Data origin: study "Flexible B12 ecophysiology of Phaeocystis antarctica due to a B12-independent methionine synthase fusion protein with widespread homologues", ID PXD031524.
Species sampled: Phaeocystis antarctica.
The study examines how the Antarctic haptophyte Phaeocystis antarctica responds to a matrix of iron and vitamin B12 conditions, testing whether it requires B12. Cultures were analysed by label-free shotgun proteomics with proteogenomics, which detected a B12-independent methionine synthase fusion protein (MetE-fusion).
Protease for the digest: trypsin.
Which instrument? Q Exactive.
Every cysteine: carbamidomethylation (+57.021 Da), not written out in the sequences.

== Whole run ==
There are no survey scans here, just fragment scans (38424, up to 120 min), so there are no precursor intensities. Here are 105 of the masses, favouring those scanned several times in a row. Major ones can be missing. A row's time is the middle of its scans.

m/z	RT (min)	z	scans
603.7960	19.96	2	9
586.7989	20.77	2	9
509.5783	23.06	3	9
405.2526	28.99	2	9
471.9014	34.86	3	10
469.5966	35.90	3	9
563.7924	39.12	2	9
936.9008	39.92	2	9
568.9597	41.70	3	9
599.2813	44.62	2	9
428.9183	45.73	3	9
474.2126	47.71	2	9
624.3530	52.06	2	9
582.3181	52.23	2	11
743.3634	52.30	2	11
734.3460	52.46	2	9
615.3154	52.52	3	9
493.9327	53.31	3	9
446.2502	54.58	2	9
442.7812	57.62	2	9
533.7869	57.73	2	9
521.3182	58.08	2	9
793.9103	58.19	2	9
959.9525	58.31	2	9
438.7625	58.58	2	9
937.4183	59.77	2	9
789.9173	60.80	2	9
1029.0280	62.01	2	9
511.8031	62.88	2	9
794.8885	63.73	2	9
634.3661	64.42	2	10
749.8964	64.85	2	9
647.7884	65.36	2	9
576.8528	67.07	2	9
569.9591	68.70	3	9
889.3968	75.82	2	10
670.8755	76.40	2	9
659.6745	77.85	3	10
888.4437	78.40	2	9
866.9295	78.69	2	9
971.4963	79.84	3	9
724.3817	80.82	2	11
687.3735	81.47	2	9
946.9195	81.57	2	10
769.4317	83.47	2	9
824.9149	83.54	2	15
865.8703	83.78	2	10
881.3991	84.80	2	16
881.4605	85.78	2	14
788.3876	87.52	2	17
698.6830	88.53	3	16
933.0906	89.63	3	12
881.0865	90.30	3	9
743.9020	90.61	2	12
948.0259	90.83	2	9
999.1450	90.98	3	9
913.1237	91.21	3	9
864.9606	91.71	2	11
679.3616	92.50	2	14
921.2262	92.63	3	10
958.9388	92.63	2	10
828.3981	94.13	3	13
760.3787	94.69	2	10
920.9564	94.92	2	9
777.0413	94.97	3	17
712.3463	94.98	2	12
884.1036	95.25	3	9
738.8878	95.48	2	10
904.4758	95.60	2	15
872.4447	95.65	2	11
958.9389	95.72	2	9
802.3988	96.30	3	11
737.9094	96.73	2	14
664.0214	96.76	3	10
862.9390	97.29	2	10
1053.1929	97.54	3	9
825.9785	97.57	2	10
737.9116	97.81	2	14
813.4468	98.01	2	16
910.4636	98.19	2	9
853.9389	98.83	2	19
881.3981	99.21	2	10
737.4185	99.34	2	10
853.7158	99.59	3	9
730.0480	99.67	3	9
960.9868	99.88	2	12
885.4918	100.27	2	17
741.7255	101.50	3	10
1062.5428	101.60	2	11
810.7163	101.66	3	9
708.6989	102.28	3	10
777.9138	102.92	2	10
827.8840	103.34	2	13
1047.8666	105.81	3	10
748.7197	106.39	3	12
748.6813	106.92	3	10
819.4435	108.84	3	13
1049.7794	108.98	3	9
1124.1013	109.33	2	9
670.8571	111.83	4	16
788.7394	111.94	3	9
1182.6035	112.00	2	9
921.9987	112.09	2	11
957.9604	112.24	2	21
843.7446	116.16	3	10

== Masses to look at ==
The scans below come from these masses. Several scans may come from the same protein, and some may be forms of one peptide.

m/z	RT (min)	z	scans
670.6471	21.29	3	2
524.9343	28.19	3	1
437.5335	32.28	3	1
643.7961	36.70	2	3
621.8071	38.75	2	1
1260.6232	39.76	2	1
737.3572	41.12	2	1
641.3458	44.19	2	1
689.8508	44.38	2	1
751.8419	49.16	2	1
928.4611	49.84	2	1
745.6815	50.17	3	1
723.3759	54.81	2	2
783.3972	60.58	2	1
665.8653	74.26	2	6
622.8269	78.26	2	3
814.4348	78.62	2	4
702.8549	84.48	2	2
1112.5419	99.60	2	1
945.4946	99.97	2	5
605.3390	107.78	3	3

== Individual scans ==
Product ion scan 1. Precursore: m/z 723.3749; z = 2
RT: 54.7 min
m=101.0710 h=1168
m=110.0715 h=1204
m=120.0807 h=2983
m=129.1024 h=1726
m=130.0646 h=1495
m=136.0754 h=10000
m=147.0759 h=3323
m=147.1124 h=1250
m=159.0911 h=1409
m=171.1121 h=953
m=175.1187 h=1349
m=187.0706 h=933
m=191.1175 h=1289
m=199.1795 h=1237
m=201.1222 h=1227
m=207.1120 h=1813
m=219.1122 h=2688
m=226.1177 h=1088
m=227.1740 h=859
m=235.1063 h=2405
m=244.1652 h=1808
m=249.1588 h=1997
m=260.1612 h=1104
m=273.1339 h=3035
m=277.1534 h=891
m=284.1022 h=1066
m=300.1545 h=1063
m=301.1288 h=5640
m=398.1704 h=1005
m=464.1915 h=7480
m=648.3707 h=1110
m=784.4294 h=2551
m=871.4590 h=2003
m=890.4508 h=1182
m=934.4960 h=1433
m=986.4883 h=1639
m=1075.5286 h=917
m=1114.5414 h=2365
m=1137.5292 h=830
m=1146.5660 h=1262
Identified fragments: y1 +K at 147.1124, y5 at 648.3707, y8 +AQS at 934.4960, b2 +YA at 235.1063, b3 +Y at 398.1704, y1-H2O at 129.1024, a2 at 207.1120, imm Q at 101.0710, imm Y at 136.0754
Match: YAYLAQSPQLYK selected as M+1 (more likely than not, 75%)

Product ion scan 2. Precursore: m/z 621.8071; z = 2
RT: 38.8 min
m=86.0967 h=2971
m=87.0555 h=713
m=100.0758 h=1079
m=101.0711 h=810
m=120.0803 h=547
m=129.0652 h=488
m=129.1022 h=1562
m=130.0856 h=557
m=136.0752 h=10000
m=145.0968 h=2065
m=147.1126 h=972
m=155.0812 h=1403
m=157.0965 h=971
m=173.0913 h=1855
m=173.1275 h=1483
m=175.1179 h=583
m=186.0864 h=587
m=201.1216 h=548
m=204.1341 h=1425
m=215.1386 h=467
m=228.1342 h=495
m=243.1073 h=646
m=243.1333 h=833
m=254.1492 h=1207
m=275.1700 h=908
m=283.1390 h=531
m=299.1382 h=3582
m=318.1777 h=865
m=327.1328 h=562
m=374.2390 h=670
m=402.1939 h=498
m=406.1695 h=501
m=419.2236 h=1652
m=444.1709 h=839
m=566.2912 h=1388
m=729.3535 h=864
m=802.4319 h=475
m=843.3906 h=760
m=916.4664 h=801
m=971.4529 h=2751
Identified fragments: y1 +K at 147.1126, y2 +G at 204.1341, y3 +A at 275.1700, y4 +V at 374.2390, y8 at 802.4319, y9 +N at 916.4664, b2 +YY at 327.1328, y1-H2O at 129.1022, y1-NH3 at 130.0856, a2 at 299.1382, internal VAG at 228.1342, internal NAEE at 444.1709, imm N at 87.0555, imm Y at 136.0752
Match: YYNAEEVVAGK (highly likely, 90%)

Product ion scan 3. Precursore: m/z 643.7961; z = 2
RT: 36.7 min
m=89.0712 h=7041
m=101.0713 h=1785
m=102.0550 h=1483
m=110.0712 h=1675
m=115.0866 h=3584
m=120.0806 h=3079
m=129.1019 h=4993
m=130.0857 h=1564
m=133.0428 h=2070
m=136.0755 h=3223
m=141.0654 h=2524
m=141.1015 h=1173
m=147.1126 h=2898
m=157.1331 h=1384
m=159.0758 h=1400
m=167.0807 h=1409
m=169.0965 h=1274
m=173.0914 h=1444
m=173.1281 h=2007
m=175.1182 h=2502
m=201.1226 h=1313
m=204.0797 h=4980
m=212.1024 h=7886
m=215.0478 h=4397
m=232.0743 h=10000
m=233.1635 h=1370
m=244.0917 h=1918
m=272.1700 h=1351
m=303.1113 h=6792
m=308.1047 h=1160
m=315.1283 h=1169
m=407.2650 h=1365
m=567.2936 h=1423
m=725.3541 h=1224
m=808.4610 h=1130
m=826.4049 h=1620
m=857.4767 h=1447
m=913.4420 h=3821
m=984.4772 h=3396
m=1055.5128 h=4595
Identified fragments: y1 +K at 147.1126, y3 +FL at 407.2650, y4 +C at 567.2936, y6 +SA at 725.3541, y7 +T at 826.4049, y8 +S at 913.4420, y9 +A at 984.4772, y10 +A at 1055.5128, b2 +AC at 232.0743, b3 +A at 303.1113, y1-H2O at 129.1019, y1-NH3 at 130.0857, a2 at 204.0797, internal AS-H2O at 141.0654, internal AS at 159.0758, internal CF at 308.1047, imm F at 120.0806, imm C(cam) at 133.0428
Match: ACAASTSACFLK (almost certain, 99%)

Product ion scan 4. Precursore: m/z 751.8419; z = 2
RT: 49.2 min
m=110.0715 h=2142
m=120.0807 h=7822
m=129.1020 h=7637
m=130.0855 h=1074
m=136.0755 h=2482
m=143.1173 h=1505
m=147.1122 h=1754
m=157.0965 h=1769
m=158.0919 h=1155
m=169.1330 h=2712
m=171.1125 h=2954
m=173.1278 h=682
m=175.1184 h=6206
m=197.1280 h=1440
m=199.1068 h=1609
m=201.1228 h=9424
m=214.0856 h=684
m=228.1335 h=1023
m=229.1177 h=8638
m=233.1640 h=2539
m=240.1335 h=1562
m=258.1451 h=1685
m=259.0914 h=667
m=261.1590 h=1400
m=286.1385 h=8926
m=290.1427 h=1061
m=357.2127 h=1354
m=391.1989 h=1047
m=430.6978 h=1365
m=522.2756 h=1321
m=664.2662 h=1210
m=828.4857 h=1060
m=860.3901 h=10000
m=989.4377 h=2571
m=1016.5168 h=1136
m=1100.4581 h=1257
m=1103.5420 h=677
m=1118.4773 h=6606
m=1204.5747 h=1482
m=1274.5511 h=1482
Identified fragments: y1 +R at 175.1184, y2 +D at 290.1427, y5 +NME at 664.2662, y7 +PV at 860.3901, y7^2+ at 430.6978, y8 +E at 989.4377, y9 +E at 1118.4773, y11 +GV at 1274.5511, b2 +DL at 229.1177, b3 +G at 286.1385, y1-NH3 at 158.0919, y9-H2O at 1100.4581, a2 at 201.1228, a3 at 258.1451, internal GV-CO at 129.1020, internal LG-CO at 143.1173, internal GV at 157.0965, internal PV-CO at 169.1330, internal LG at 171.1125, internal PV at 197.1280, internal EE at 259.0914
Match: DLGVEEPVNMEDR (almost certain, 99%)

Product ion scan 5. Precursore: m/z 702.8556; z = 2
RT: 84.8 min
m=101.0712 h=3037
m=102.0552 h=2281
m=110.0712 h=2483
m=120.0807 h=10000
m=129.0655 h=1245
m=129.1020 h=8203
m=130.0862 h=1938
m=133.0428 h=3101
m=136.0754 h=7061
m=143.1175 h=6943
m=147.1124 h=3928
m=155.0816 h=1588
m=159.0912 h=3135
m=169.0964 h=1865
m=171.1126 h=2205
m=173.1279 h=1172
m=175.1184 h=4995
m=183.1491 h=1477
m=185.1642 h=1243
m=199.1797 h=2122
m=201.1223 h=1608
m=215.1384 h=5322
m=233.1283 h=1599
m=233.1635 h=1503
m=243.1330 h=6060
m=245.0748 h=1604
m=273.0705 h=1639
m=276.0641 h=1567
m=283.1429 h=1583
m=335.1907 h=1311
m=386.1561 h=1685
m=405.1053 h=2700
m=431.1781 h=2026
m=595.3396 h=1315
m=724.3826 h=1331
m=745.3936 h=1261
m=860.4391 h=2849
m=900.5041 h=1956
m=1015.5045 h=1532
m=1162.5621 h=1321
Identified fragments: y1 +K at 147.1124, y3 +TS at 335.1907, y5 +FL at 595.3396, y6 +E at 724.3826, y8 +YQ at 1015.5045, y9 +F at 1162.5621, b2 +IE at 243.1330, y1-H2O at 129.1020, y1-NH3 at 130.0862, a2 at 215.1384, imm Q at 101.0712, imm E at 102.0552, imm F at 120.0807, imm Y at 136.0754
Match: IEFYQEFLTSK (almost certain, 99%)

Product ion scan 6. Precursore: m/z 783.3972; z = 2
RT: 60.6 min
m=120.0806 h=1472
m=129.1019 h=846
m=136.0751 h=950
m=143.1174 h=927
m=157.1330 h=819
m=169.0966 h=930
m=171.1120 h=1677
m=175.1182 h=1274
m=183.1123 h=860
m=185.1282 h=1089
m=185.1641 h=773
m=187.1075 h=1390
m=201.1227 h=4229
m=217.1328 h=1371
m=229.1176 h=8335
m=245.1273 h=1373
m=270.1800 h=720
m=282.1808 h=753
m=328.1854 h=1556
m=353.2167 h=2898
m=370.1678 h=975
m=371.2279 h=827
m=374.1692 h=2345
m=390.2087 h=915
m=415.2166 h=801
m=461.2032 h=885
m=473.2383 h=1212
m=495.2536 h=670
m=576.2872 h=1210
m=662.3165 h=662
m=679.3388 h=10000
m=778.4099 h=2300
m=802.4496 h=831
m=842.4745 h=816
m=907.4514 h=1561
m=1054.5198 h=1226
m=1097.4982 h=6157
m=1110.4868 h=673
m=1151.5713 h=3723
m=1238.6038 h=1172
Identified fragments: y4 at 495.2536, y6 +PS at 679.3388, y7 +V at 778.4099, y8 +E at 907.4514, y9 +F at 1054.5198, y10 +P at 1151.5713, y10^2+ at 576.2872, y11 +S at 1238.6038, b2 +VE at 229.1176, b3 +V at 328.1854, b4 +S at 415.2166, y1-H2O at 129.1019, y6-NH3 at 662.3165, a2 at 201.1227, internal VS-H2O at 169.0966, internal VS at 187.1075, internal PF-CO at 217.1328, internal PF at 245.1273, internal PSGQ at 370.1678, internal PFE at 374.1692, internal SPFE at 461.2032, internal PFEV at 473.2383, imm F at 120.0806, imm Y at 136.0751
Match: VEVSPFEVPSGQYK (almost certain, 99%)

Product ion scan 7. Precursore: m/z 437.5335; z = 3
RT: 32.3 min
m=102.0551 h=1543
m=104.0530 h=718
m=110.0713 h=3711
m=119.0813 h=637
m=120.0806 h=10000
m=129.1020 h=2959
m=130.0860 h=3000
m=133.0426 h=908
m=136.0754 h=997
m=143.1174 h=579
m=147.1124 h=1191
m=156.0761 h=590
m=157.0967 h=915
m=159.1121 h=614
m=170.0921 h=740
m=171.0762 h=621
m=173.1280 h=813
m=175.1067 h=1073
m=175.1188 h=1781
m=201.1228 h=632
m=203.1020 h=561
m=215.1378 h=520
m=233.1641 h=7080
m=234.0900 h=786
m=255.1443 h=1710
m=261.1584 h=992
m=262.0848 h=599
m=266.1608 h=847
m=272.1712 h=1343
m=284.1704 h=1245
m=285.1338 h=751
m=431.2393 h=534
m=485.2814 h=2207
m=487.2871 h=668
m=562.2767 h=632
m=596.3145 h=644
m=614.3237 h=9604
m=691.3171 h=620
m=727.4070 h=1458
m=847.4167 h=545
Identified fragments: y1 +K at 147.1124, y2 +H at 284.1704, y3 +F at 431.2393, y4 +M at 562.2767, y5 +E at 691.3171, y7 +GV at 847.4167, b2 +TT at 203.1020, y1-H2O at 129.1020, y1-NH3 at 130.0860, y2-H2O at 266.1608, a2 at 175.1067, imm E at 102.0551, imm M at 104.0530, imm H at 110.0713, imm F at 120.0806, imm C(cam) at 133.0426
Match: TTCTGVEMFHK (almost certain, 99%)

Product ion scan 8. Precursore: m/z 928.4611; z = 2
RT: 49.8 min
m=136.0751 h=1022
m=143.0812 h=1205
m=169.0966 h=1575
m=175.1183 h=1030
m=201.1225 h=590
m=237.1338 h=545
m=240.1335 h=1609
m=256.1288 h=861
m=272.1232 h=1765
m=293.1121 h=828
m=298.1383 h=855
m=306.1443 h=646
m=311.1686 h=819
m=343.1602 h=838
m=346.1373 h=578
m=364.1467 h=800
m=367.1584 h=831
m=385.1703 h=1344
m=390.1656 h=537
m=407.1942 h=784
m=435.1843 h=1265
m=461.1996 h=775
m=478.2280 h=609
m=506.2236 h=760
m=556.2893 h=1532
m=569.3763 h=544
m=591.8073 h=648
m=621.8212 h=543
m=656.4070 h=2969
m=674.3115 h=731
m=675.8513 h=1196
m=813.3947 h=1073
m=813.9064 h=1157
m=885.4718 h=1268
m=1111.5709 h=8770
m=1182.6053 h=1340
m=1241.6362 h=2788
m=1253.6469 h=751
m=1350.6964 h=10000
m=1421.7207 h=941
Identified fragments: y1 +R at 175.1183, y5 at 569.3763, y6 +S at 656.4070, y9 +GGD at 885.4718, y11 +PE at 1111.5709, y11^2+ at 556.2893, y12 +A at 1182.6053, y12^2+ at 591.8073, y13 +A at 1253.6469, y14 +P at 1350.6964, y14^2+ at 675.8513, y15 +A at 1421.7207, b2 +AA at 143.0812, b3 +E at 272.1232, b4 +Y at 435.1843, b5 +A at 506.2236, b7 +PA at 674.3115, a4 at 407.1942, a5 at 478.2280, internal AP at 169.0966, internal APA at 240.1335, internal EY at 293.1121, internal APE at 298.1383, internal APAA at 311.1686, internal AEY-H2O at 346.1373, internal AEY at 364.1467, internal EYAP at 461.1996, imm Y at 136.0751
Match: AAEYAPAAPEGGDSPLIAR (almost certain, 99%)

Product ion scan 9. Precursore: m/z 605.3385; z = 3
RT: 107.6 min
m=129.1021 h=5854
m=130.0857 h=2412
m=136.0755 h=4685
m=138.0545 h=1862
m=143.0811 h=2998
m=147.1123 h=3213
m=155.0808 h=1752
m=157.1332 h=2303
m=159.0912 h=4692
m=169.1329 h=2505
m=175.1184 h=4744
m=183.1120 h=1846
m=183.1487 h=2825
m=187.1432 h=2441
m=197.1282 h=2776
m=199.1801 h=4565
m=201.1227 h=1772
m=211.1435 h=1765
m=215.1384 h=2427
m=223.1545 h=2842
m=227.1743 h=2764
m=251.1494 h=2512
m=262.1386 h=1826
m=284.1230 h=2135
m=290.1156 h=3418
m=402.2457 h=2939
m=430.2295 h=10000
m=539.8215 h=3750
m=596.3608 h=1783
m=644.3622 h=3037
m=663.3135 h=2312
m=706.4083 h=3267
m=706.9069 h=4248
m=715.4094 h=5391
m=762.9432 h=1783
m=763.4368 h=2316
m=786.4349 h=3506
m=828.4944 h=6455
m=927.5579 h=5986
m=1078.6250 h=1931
Identified fragments: -
Match: no confident match

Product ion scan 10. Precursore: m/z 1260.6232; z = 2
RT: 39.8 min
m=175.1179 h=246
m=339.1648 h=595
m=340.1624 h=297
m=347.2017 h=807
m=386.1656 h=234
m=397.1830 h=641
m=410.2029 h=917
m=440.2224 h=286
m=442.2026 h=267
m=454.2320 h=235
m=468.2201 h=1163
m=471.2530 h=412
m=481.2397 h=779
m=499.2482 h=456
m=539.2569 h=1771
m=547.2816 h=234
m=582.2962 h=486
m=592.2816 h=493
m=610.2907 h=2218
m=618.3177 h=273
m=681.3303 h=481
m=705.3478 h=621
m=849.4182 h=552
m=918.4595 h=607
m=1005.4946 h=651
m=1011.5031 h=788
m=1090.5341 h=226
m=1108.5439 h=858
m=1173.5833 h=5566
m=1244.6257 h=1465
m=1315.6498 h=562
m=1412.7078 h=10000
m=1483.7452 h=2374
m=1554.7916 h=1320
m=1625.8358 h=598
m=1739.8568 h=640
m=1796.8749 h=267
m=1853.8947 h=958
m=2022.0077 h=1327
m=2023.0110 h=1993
Identified fragments: -
Match: no confident match

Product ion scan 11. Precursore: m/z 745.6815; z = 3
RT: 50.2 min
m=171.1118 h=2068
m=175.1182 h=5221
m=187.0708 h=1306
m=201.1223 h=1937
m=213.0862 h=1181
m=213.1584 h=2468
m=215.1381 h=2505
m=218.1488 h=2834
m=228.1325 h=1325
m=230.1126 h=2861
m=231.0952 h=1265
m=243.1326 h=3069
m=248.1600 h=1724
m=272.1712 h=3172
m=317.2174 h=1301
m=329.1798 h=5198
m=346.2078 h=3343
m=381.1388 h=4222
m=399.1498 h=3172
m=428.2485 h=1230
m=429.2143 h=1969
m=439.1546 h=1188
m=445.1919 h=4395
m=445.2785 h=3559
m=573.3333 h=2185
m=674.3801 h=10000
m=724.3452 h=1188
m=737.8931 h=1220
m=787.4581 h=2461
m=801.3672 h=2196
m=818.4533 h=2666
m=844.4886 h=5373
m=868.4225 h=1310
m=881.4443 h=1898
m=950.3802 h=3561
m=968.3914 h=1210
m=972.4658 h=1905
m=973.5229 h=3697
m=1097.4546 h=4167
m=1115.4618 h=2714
Identified fragments: y2 +AK at 218.1488, y3 +Q at 346.2078, y4 +V at 445.2785, y5 +Q at 573.3333, y6 +T at 674.3801, y7 +I at 787.4581, y8 +G at 844.4886, y9 +E at 973.5229, b2 +EG at 187.0708, b9 at 968.3914, b10 +F at 1115.4618, y2-NH3 at 201.1223, y3-NH3 at 329.1798, y4-NH3 at 428.2485, b4-H2O at 399.1498, b9-H2O at 950.3802, b10-H2O at 1097.4546, precursor-CH4SO^3+ at 724.3452, internal IG at 171.1118, internal TE-H2O at 213.0862, internal IT at 215.1381, internal QV at 228.1325, internal TQ at 230.1126, internal TE at 231.0952, internal EI at 243.1326, internal GHED at 439.1546
Match: EGTEIGHEDFM(+15.99)EGITQVQAK (almost certain, 99%)

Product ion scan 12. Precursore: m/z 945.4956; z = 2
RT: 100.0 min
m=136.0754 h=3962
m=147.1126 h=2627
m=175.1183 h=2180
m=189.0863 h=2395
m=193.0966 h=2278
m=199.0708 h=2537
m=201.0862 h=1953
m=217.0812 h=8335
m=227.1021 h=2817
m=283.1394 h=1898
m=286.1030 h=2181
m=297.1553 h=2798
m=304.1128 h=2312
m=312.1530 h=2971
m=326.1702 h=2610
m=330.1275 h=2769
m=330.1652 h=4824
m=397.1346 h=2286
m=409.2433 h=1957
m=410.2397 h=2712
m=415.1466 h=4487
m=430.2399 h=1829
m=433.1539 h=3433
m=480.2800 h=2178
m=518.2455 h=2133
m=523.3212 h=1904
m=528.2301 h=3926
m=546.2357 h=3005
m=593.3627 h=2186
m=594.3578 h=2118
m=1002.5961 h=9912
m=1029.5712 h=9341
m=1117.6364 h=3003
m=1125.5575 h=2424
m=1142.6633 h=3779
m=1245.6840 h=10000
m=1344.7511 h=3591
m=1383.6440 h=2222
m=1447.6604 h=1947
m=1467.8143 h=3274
Identified fragments: y1 +K at 147.1126, y3 +YV at 409.2433, y4 +A at 480.2800, y5 +L at 593.3627, y9 at 1002.5961, y12 +GAD at 1245.6840, y13 +V at 1344.7511, b2 +SE at 217.0812, b3 +S at 304.1128, b4 +E at 433.1539, b5 +L at 546.2357, b2-H2O at 199.0708, b3-H2O at 286.1030, b4-H2O at 415.1466, b5-H2O at 528.2301, a2 at 189.0863, a5 at 518.2455, internal PAQ at 297.1553, internal SEL-H2O at 312.1530, internal SEL at 330.1652, internal PAQL at 410.2397, internal PAQLL at 523.3212, internal PAQLLA at 594.3578, imm Y at 136.0754
Match: SESELVGADPAQLLAYVK (almost certain, 99%)

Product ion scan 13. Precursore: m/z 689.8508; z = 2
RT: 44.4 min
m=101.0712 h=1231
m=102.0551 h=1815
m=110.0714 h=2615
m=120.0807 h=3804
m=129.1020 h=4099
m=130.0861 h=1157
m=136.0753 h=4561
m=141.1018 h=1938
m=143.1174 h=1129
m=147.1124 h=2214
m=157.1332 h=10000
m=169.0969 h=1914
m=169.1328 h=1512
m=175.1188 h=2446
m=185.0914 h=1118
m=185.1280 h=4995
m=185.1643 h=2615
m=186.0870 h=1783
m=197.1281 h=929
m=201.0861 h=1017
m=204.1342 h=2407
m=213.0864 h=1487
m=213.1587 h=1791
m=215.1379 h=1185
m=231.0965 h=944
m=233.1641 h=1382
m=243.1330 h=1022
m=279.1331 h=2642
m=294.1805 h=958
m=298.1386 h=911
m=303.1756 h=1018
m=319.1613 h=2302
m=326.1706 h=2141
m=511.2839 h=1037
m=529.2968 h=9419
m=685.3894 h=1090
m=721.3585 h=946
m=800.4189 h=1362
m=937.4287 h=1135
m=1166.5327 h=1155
Identified fragments: y1 +R at 175.1188, y7 at 721.3585, y9 +SE at 937.4287, y12 +ASA at 1166.5327, b2 +LV at 213.1587, b6 at 529.2968, b6-H2O at 511.2839, a2 at 185.1643, internal GGA at 186.0870, imm E at 102.0551, imm F at 120.0807
Match: LVASASEGGADVFR (highly likely, 90%)

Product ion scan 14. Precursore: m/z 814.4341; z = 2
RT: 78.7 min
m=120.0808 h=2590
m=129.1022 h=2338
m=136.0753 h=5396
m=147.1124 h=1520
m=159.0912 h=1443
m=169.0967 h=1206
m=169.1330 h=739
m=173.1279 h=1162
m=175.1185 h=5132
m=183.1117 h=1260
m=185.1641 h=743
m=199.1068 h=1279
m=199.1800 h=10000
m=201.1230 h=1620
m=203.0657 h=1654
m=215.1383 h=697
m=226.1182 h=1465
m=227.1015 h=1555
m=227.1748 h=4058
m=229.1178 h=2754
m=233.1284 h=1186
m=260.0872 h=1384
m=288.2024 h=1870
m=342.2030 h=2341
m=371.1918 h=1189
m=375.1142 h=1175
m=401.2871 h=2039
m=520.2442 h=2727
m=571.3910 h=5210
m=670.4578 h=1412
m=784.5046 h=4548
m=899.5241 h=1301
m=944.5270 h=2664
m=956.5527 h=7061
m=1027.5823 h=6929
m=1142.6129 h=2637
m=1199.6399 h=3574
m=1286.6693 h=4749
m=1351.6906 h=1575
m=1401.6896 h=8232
Identified fragments: y1 +R at 175.1185, y2 +L at 288.2024, y3 +L at 401.2871, y5 +GL at 571.3910, y6 +V at 670.4578, y7 +N at 784.5046, y8 +D at 899.5241, y9 +G at 956.5527, y10 +A at 1027.5823, y11 +D at 1142.6129, y12 +G at 1199.6399, y13 +S at 1286.6693, y14 +D at 1401.6896, b2 +LL at 227.1748, b3 +D at 342.2030, a2 at 199.1800, internal LD-CO at 201.1230, internal DS at 203.0657, internal LD at 229.1178, internal DSG at 260.0872, internal DSGD at 375.1142
Match: LLDSGDAGDNVGLLLR (almost certain, 99%)

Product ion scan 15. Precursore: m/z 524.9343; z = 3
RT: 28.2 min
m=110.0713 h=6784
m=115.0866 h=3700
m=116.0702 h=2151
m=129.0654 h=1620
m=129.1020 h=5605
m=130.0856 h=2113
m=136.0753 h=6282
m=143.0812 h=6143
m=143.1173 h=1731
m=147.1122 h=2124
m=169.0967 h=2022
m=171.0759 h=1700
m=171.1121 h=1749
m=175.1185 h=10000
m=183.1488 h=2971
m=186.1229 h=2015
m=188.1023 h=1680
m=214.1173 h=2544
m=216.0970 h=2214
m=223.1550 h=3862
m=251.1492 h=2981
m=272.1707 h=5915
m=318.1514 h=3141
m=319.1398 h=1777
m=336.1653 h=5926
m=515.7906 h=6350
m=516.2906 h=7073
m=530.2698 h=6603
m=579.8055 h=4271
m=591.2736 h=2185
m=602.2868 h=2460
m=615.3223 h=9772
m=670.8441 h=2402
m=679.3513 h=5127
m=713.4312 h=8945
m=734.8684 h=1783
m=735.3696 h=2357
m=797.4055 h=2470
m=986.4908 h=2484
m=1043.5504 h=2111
Identified fragments: y1 +R at 175.1185, y6 at 602.2868, y10^2+ at 530.2698, y11^2+ +V at 579.8055, y12^2+ +A at 615.3223, y13^2+ +Q at 679.3513, b2 +NT at 216.0970, y13-NH3^2+ at 670.8441, a2 at 188.1023
Match: NTQAVGMIRPGSGER (highly likely, 90%)

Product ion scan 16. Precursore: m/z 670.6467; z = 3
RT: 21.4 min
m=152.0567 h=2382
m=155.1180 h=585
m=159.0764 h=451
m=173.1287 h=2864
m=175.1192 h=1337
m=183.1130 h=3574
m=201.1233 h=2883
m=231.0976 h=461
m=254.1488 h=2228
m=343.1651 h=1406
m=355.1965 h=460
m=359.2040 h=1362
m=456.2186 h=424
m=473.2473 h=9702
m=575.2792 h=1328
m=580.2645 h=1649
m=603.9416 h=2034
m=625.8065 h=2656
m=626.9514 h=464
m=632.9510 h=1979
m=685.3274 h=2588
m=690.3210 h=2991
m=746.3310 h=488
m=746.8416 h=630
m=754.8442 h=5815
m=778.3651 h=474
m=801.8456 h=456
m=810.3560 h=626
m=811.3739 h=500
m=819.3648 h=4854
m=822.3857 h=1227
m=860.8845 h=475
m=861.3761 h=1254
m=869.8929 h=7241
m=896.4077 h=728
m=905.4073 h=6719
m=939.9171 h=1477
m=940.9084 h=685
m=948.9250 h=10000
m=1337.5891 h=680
Identified fragments: y1 +R at 175.1192, y3 +PS at 359.2040, y4 +N at 473.2473, y6 +PD at 685.3274, y6^2+ at 343.1651, y7 +H at 822.3857, y10^2+ +GNR at 575.2792, y11^2+ +T at 625.8065, y12^2+ +E at 690.3210, y13^2+ +E at 754.8442, y14^2+ +E at 819.3648, y15^2+ +T at 869.8929, y15^3+ at 580.2645, y16^2+ +A at 905.4073, y16^3+ at 603.9416, y17^2+ +S at 948.9250, y17^3+ at 632.9510, b2 +LS at 201.1233, b8 at 861.3761, y4-NH3 at 456.2186, y13-NH3^2+ at 746.3310, y14-H2O^2+ at 810.3560, y15-H2O^2+ at 860.8845, y16-H2O^2+ at 896.4077, y17-H2O^2+ at 939.9171, b2-H2O at 183.1130, b3-H2O at 254.1488, b4-H2O at 355.1965, a2 at 173.1287, internal SA at 159.0764, internal TE at 231.0976
Match: LSATEEETGNRHPDNPSR (almost certain, 99%)

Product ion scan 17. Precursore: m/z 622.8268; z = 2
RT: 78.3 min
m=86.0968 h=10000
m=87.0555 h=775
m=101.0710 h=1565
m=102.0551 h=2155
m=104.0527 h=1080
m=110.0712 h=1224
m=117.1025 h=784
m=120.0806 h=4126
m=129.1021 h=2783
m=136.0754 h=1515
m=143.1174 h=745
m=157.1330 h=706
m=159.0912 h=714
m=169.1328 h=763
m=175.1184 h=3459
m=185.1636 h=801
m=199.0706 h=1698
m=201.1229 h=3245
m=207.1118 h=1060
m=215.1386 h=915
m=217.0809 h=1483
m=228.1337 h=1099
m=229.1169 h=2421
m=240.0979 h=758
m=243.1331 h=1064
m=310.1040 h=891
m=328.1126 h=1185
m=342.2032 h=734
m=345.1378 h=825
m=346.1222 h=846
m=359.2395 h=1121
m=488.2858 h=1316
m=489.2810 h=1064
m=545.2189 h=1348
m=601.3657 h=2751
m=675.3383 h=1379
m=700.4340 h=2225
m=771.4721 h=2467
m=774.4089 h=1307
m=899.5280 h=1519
Identified fragments: y1 +R at 175.1184, y3 +AL at 359.2395, y4 +E at 488.2858, y5 +L at 601.3657, y6 +V at 700.4340, y7 +A at 771.4721, y8 +Q at 899.5280, b2 +(+42.01)-SS at 217.0809, b3 +E at 346.1222, b5 +QA at 545.2189, y6-NH3^2+ at 342.2032, b2-H2O at 199.0706, b3-H2O at 328.1126, a1 at 102.0551, internal LE-CO at 215.1386, internal LE at 243.1331, internal SEQ at 345.1378, imm L/I at 86.0968, imm Q at 101.0710
Match: (+42.01)-SSEQAVLEALR (almost certain, 99%)

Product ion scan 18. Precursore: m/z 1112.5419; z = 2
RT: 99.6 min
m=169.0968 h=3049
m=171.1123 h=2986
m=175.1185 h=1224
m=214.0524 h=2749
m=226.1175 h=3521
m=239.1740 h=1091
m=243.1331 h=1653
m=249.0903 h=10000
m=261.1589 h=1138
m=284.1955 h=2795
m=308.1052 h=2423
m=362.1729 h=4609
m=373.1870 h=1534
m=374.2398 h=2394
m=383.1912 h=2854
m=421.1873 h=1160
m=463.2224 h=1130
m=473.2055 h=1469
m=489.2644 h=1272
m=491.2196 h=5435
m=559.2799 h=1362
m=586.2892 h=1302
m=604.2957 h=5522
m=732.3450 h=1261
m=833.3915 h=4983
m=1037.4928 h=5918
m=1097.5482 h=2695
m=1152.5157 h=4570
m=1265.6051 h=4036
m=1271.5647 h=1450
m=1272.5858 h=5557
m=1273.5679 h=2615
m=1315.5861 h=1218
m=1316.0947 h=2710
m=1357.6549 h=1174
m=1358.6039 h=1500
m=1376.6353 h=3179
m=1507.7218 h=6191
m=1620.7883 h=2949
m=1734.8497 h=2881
Identified fragments: y3 +NIK at 374.2398, y4 +D at 489.2644, y6 +QD at 732.3450, y7 +T at 833.3915, y9 +GF at 1037.4928, y10 +D at 1152.5157, y11 +L at 1265.6051, y13 +NQ at 1507.7218, b2 +TM(+15.99) at 249.0903, b3 +L at 362.1729, b4 +E at 491.2196, b5 +L at 604.2957, b14 at 1620.7883, y12-NH3 at 1376.6353, b4-H2O at 473.2055, b5-H2O at 586.2892, a4 at 463.2224, internal LE at 243.1331
Match: TM(+15.99)LELLNQLDGFTQDDNIK (almost certain, 99%)

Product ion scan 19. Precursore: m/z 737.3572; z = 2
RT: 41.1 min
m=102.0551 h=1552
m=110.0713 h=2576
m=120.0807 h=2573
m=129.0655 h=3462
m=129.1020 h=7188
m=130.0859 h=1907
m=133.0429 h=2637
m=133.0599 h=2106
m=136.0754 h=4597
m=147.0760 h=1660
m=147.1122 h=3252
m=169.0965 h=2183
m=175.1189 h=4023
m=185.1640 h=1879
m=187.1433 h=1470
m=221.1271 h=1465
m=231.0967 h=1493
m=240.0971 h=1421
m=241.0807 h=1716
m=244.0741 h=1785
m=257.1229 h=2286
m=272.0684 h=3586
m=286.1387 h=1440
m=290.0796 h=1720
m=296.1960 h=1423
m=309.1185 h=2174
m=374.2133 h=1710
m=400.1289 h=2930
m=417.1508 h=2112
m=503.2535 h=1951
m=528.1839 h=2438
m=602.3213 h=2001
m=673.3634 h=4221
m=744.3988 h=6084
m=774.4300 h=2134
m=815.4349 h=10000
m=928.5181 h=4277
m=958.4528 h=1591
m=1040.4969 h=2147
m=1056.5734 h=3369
Identified fragments: y1 +R at 175.1189, y3 +QA at 374.2133, y4 +E at 503.2535, y5 +V at 602.3213, y6 +A at 673.3634, y7 +A at 744.3988, y8 +A at 815.4349, y9 +L at 928.5181, y10 +Q at 1056.5734, b2 +EC at 290.0796, b2-H2O at 272.0684, b3-H2O at 400.1289, b4-H2O at 528.1839, a1 at 102.0551, internal QQ at 257.1229, internal CQQ at 417.1508, imm C(cam) at 133.0429
Match: ECQQLAAAVEQAR (almost certain, 99%)

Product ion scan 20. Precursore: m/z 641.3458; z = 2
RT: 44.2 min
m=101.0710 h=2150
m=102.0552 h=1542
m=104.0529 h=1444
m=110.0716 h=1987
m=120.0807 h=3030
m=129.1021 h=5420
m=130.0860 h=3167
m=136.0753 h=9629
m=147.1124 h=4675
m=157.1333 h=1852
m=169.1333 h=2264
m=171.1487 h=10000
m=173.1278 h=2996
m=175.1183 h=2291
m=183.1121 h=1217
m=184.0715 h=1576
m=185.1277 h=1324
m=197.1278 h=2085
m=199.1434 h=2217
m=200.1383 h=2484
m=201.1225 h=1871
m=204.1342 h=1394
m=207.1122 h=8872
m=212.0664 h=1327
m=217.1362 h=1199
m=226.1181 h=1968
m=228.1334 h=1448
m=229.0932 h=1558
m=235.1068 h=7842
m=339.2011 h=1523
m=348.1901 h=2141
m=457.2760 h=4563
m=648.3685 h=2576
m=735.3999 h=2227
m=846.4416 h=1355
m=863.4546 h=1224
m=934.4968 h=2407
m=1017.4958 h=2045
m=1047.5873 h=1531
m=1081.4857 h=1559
Identified fragments: y1 +K at 147.1124, y5 at 648.3685, y6 +S at 735.3999, y7 +Q at 863.4546, y8 +A at 934.4968, y9 +L at 1047.5873, b2 +AY at 235.1068, b3 +L at 348.1901, y1-H2O at 129.1021, y1-NH3 at 130.0860, a2 at 207.1122, internal LA-CO at 157.1333, internal LA at 185.1277, internal PQ at 226.1181, internal PQL at 339.2011, imm Q at 101.0710, imm Y at 136.0753
Match: AYLAQSPQLYK (almost certain, 99%)

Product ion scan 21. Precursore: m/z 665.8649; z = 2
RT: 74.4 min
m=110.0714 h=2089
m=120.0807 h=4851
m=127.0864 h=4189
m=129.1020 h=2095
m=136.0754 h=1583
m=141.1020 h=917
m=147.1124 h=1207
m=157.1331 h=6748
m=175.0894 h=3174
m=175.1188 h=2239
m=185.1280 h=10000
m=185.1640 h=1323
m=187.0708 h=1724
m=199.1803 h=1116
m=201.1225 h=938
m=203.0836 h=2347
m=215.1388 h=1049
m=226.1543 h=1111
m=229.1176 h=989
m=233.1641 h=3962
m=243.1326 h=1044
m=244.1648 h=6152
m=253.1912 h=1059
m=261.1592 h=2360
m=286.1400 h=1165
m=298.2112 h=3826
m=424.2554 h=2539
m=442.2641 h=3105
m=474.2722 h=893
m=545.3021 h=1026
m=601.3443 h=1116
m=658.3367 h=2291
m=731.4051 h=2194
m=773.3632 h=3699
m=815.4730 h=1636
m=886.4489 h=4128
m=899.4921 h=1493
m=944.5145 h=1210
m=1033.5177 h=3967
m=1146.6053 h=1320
Identified fragments: y1 +R at 175.1188, y7 at 601.3443, y9 +TL at 815.4730, y10 +E at 944.5145, b2 +EG at 187.0708, b3 +V at 286.1400
Match: EGVVETLAAAAAAR selected as M+2 (more likely than not, 80%)

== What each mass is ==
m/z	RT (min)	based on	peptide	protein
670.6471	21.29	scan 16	LSATEEETGNRHPDNPSR	DUF2828 domain-containing protein (A0A7S0F598)
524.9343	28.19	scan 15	NTQAVGMIRPGSGER	50S ribosomal protein L27, chloroplastic (A0A7S0E4F0)
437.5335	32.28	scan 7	TTCTGVEMFHK	Elongation factor Tu (A0A7S0H8T2)
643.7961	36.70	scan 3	ACAASTSACFLK	AAA+ ATPase domain-containing protein (A0A7S0HI73)
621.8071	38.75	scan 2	YYNAEEVVAGK	Xylose isomerase (A0A7S0HNJ9)
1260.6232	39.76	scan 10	unassigned	-
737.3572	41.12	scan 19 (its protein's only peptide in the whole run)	ECQQLAAAVEQAR	Uncharacterized protein (A0A7S0NE73) (rests on one peptide)
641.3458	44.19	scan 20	AYLAQSPQLYK	aspartate--tRNA ligase (A0A7S0E8K9)
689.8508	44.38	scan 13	LVASASEGGADVFR	aspartate--tRNA ligase (A0A7S0E8K9)
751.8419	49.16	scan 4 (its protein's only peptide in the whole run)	DLGVEEPVNMEDR	NAD-dependent epimerase/dehydratase domain-containing protein (A0A7S0HGG7) (rests on one peptide)
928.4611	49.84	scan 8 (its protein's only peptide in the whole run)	AAEYAPAAPEGGDSPLIAR	Uncharacterized protein (A0A7S0DV97) (rests on one peptide)
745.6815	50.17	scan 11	EGTEIGHEDFM(+15.99)EGITQVQAK	AAA+ ATPase domain-containing protein (A0A7S0HI73)
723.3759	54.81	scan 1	YAYLAQSPQLYK selected as M+1 (uncertain)	aspartate--tRNA ligase (A0A7S0E8K9), if the peptide is right
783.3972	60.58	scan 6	VEVSPFEVPSGQYK	50S ribosomal protein L27, chloroplastic (A0A7S0E4F0)
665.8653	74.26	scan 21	EGVVETLAAAAAAR selected as M+2 (uncertain)	DUF2828 domain-containing protein (A0A7S0F598), if the peptide is right
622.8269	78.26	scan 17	(+42.01)-SSEQAVLEALR	Protein kinase domain-containing protein (A0A7S0HZJ0)
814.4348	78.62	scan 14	LLDSGDAGDNVGLLLR	Elongation factor Tu (A0A7S0H8T2)
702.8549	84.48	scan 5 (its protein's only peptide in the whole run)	IEFYQEFLTSK	rps6 (rests on one peptide)
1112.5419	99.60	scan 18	TM(+15.99)LELLNQLDGFTQDDNIK	AAA+ ATPase domain-containing protein (A0A7S0HI73)
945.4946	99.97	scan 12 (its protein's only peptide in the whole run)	SESELVGADPAQLLAYVK	Thioredoxin domain-containing protein (A0A7S0HH67) (rests on one peptide)
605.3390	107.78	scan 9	unassigned	-

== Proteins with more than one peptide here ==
- Scans 3, 11 and 18: 3 peptides of AAA+ ATPase domain-containing protein (PANT1444_LOCUS8050, A0A7S0HI73). These scans cover residues 25-36, 95-113 and 197-216 of its 225 residues.
- Scans 6 and 15: 2 peptides of 50S ribosomal protein L27, chloroplastic (PANT1444_LOCUS3705, A0A7S0E4F0). These scans cover residues 53-67 and 128-141 of its 161 residues.
- Scans 7 and 14: 2 peptides of Elongation factor Tu (PANT1444_LOCUS457, A0A7S0H8T2). These scans cover residues 73-99 of its 212 residues.
- Scans 13 and 20: 2 peptides of aspartate--tRNA ligase (PANT1444_LOCUS3946, A0A7S0E8K9). These scans cover residues 322-335 and 343-353 of its 602 residues. Scan 1 may belong here too.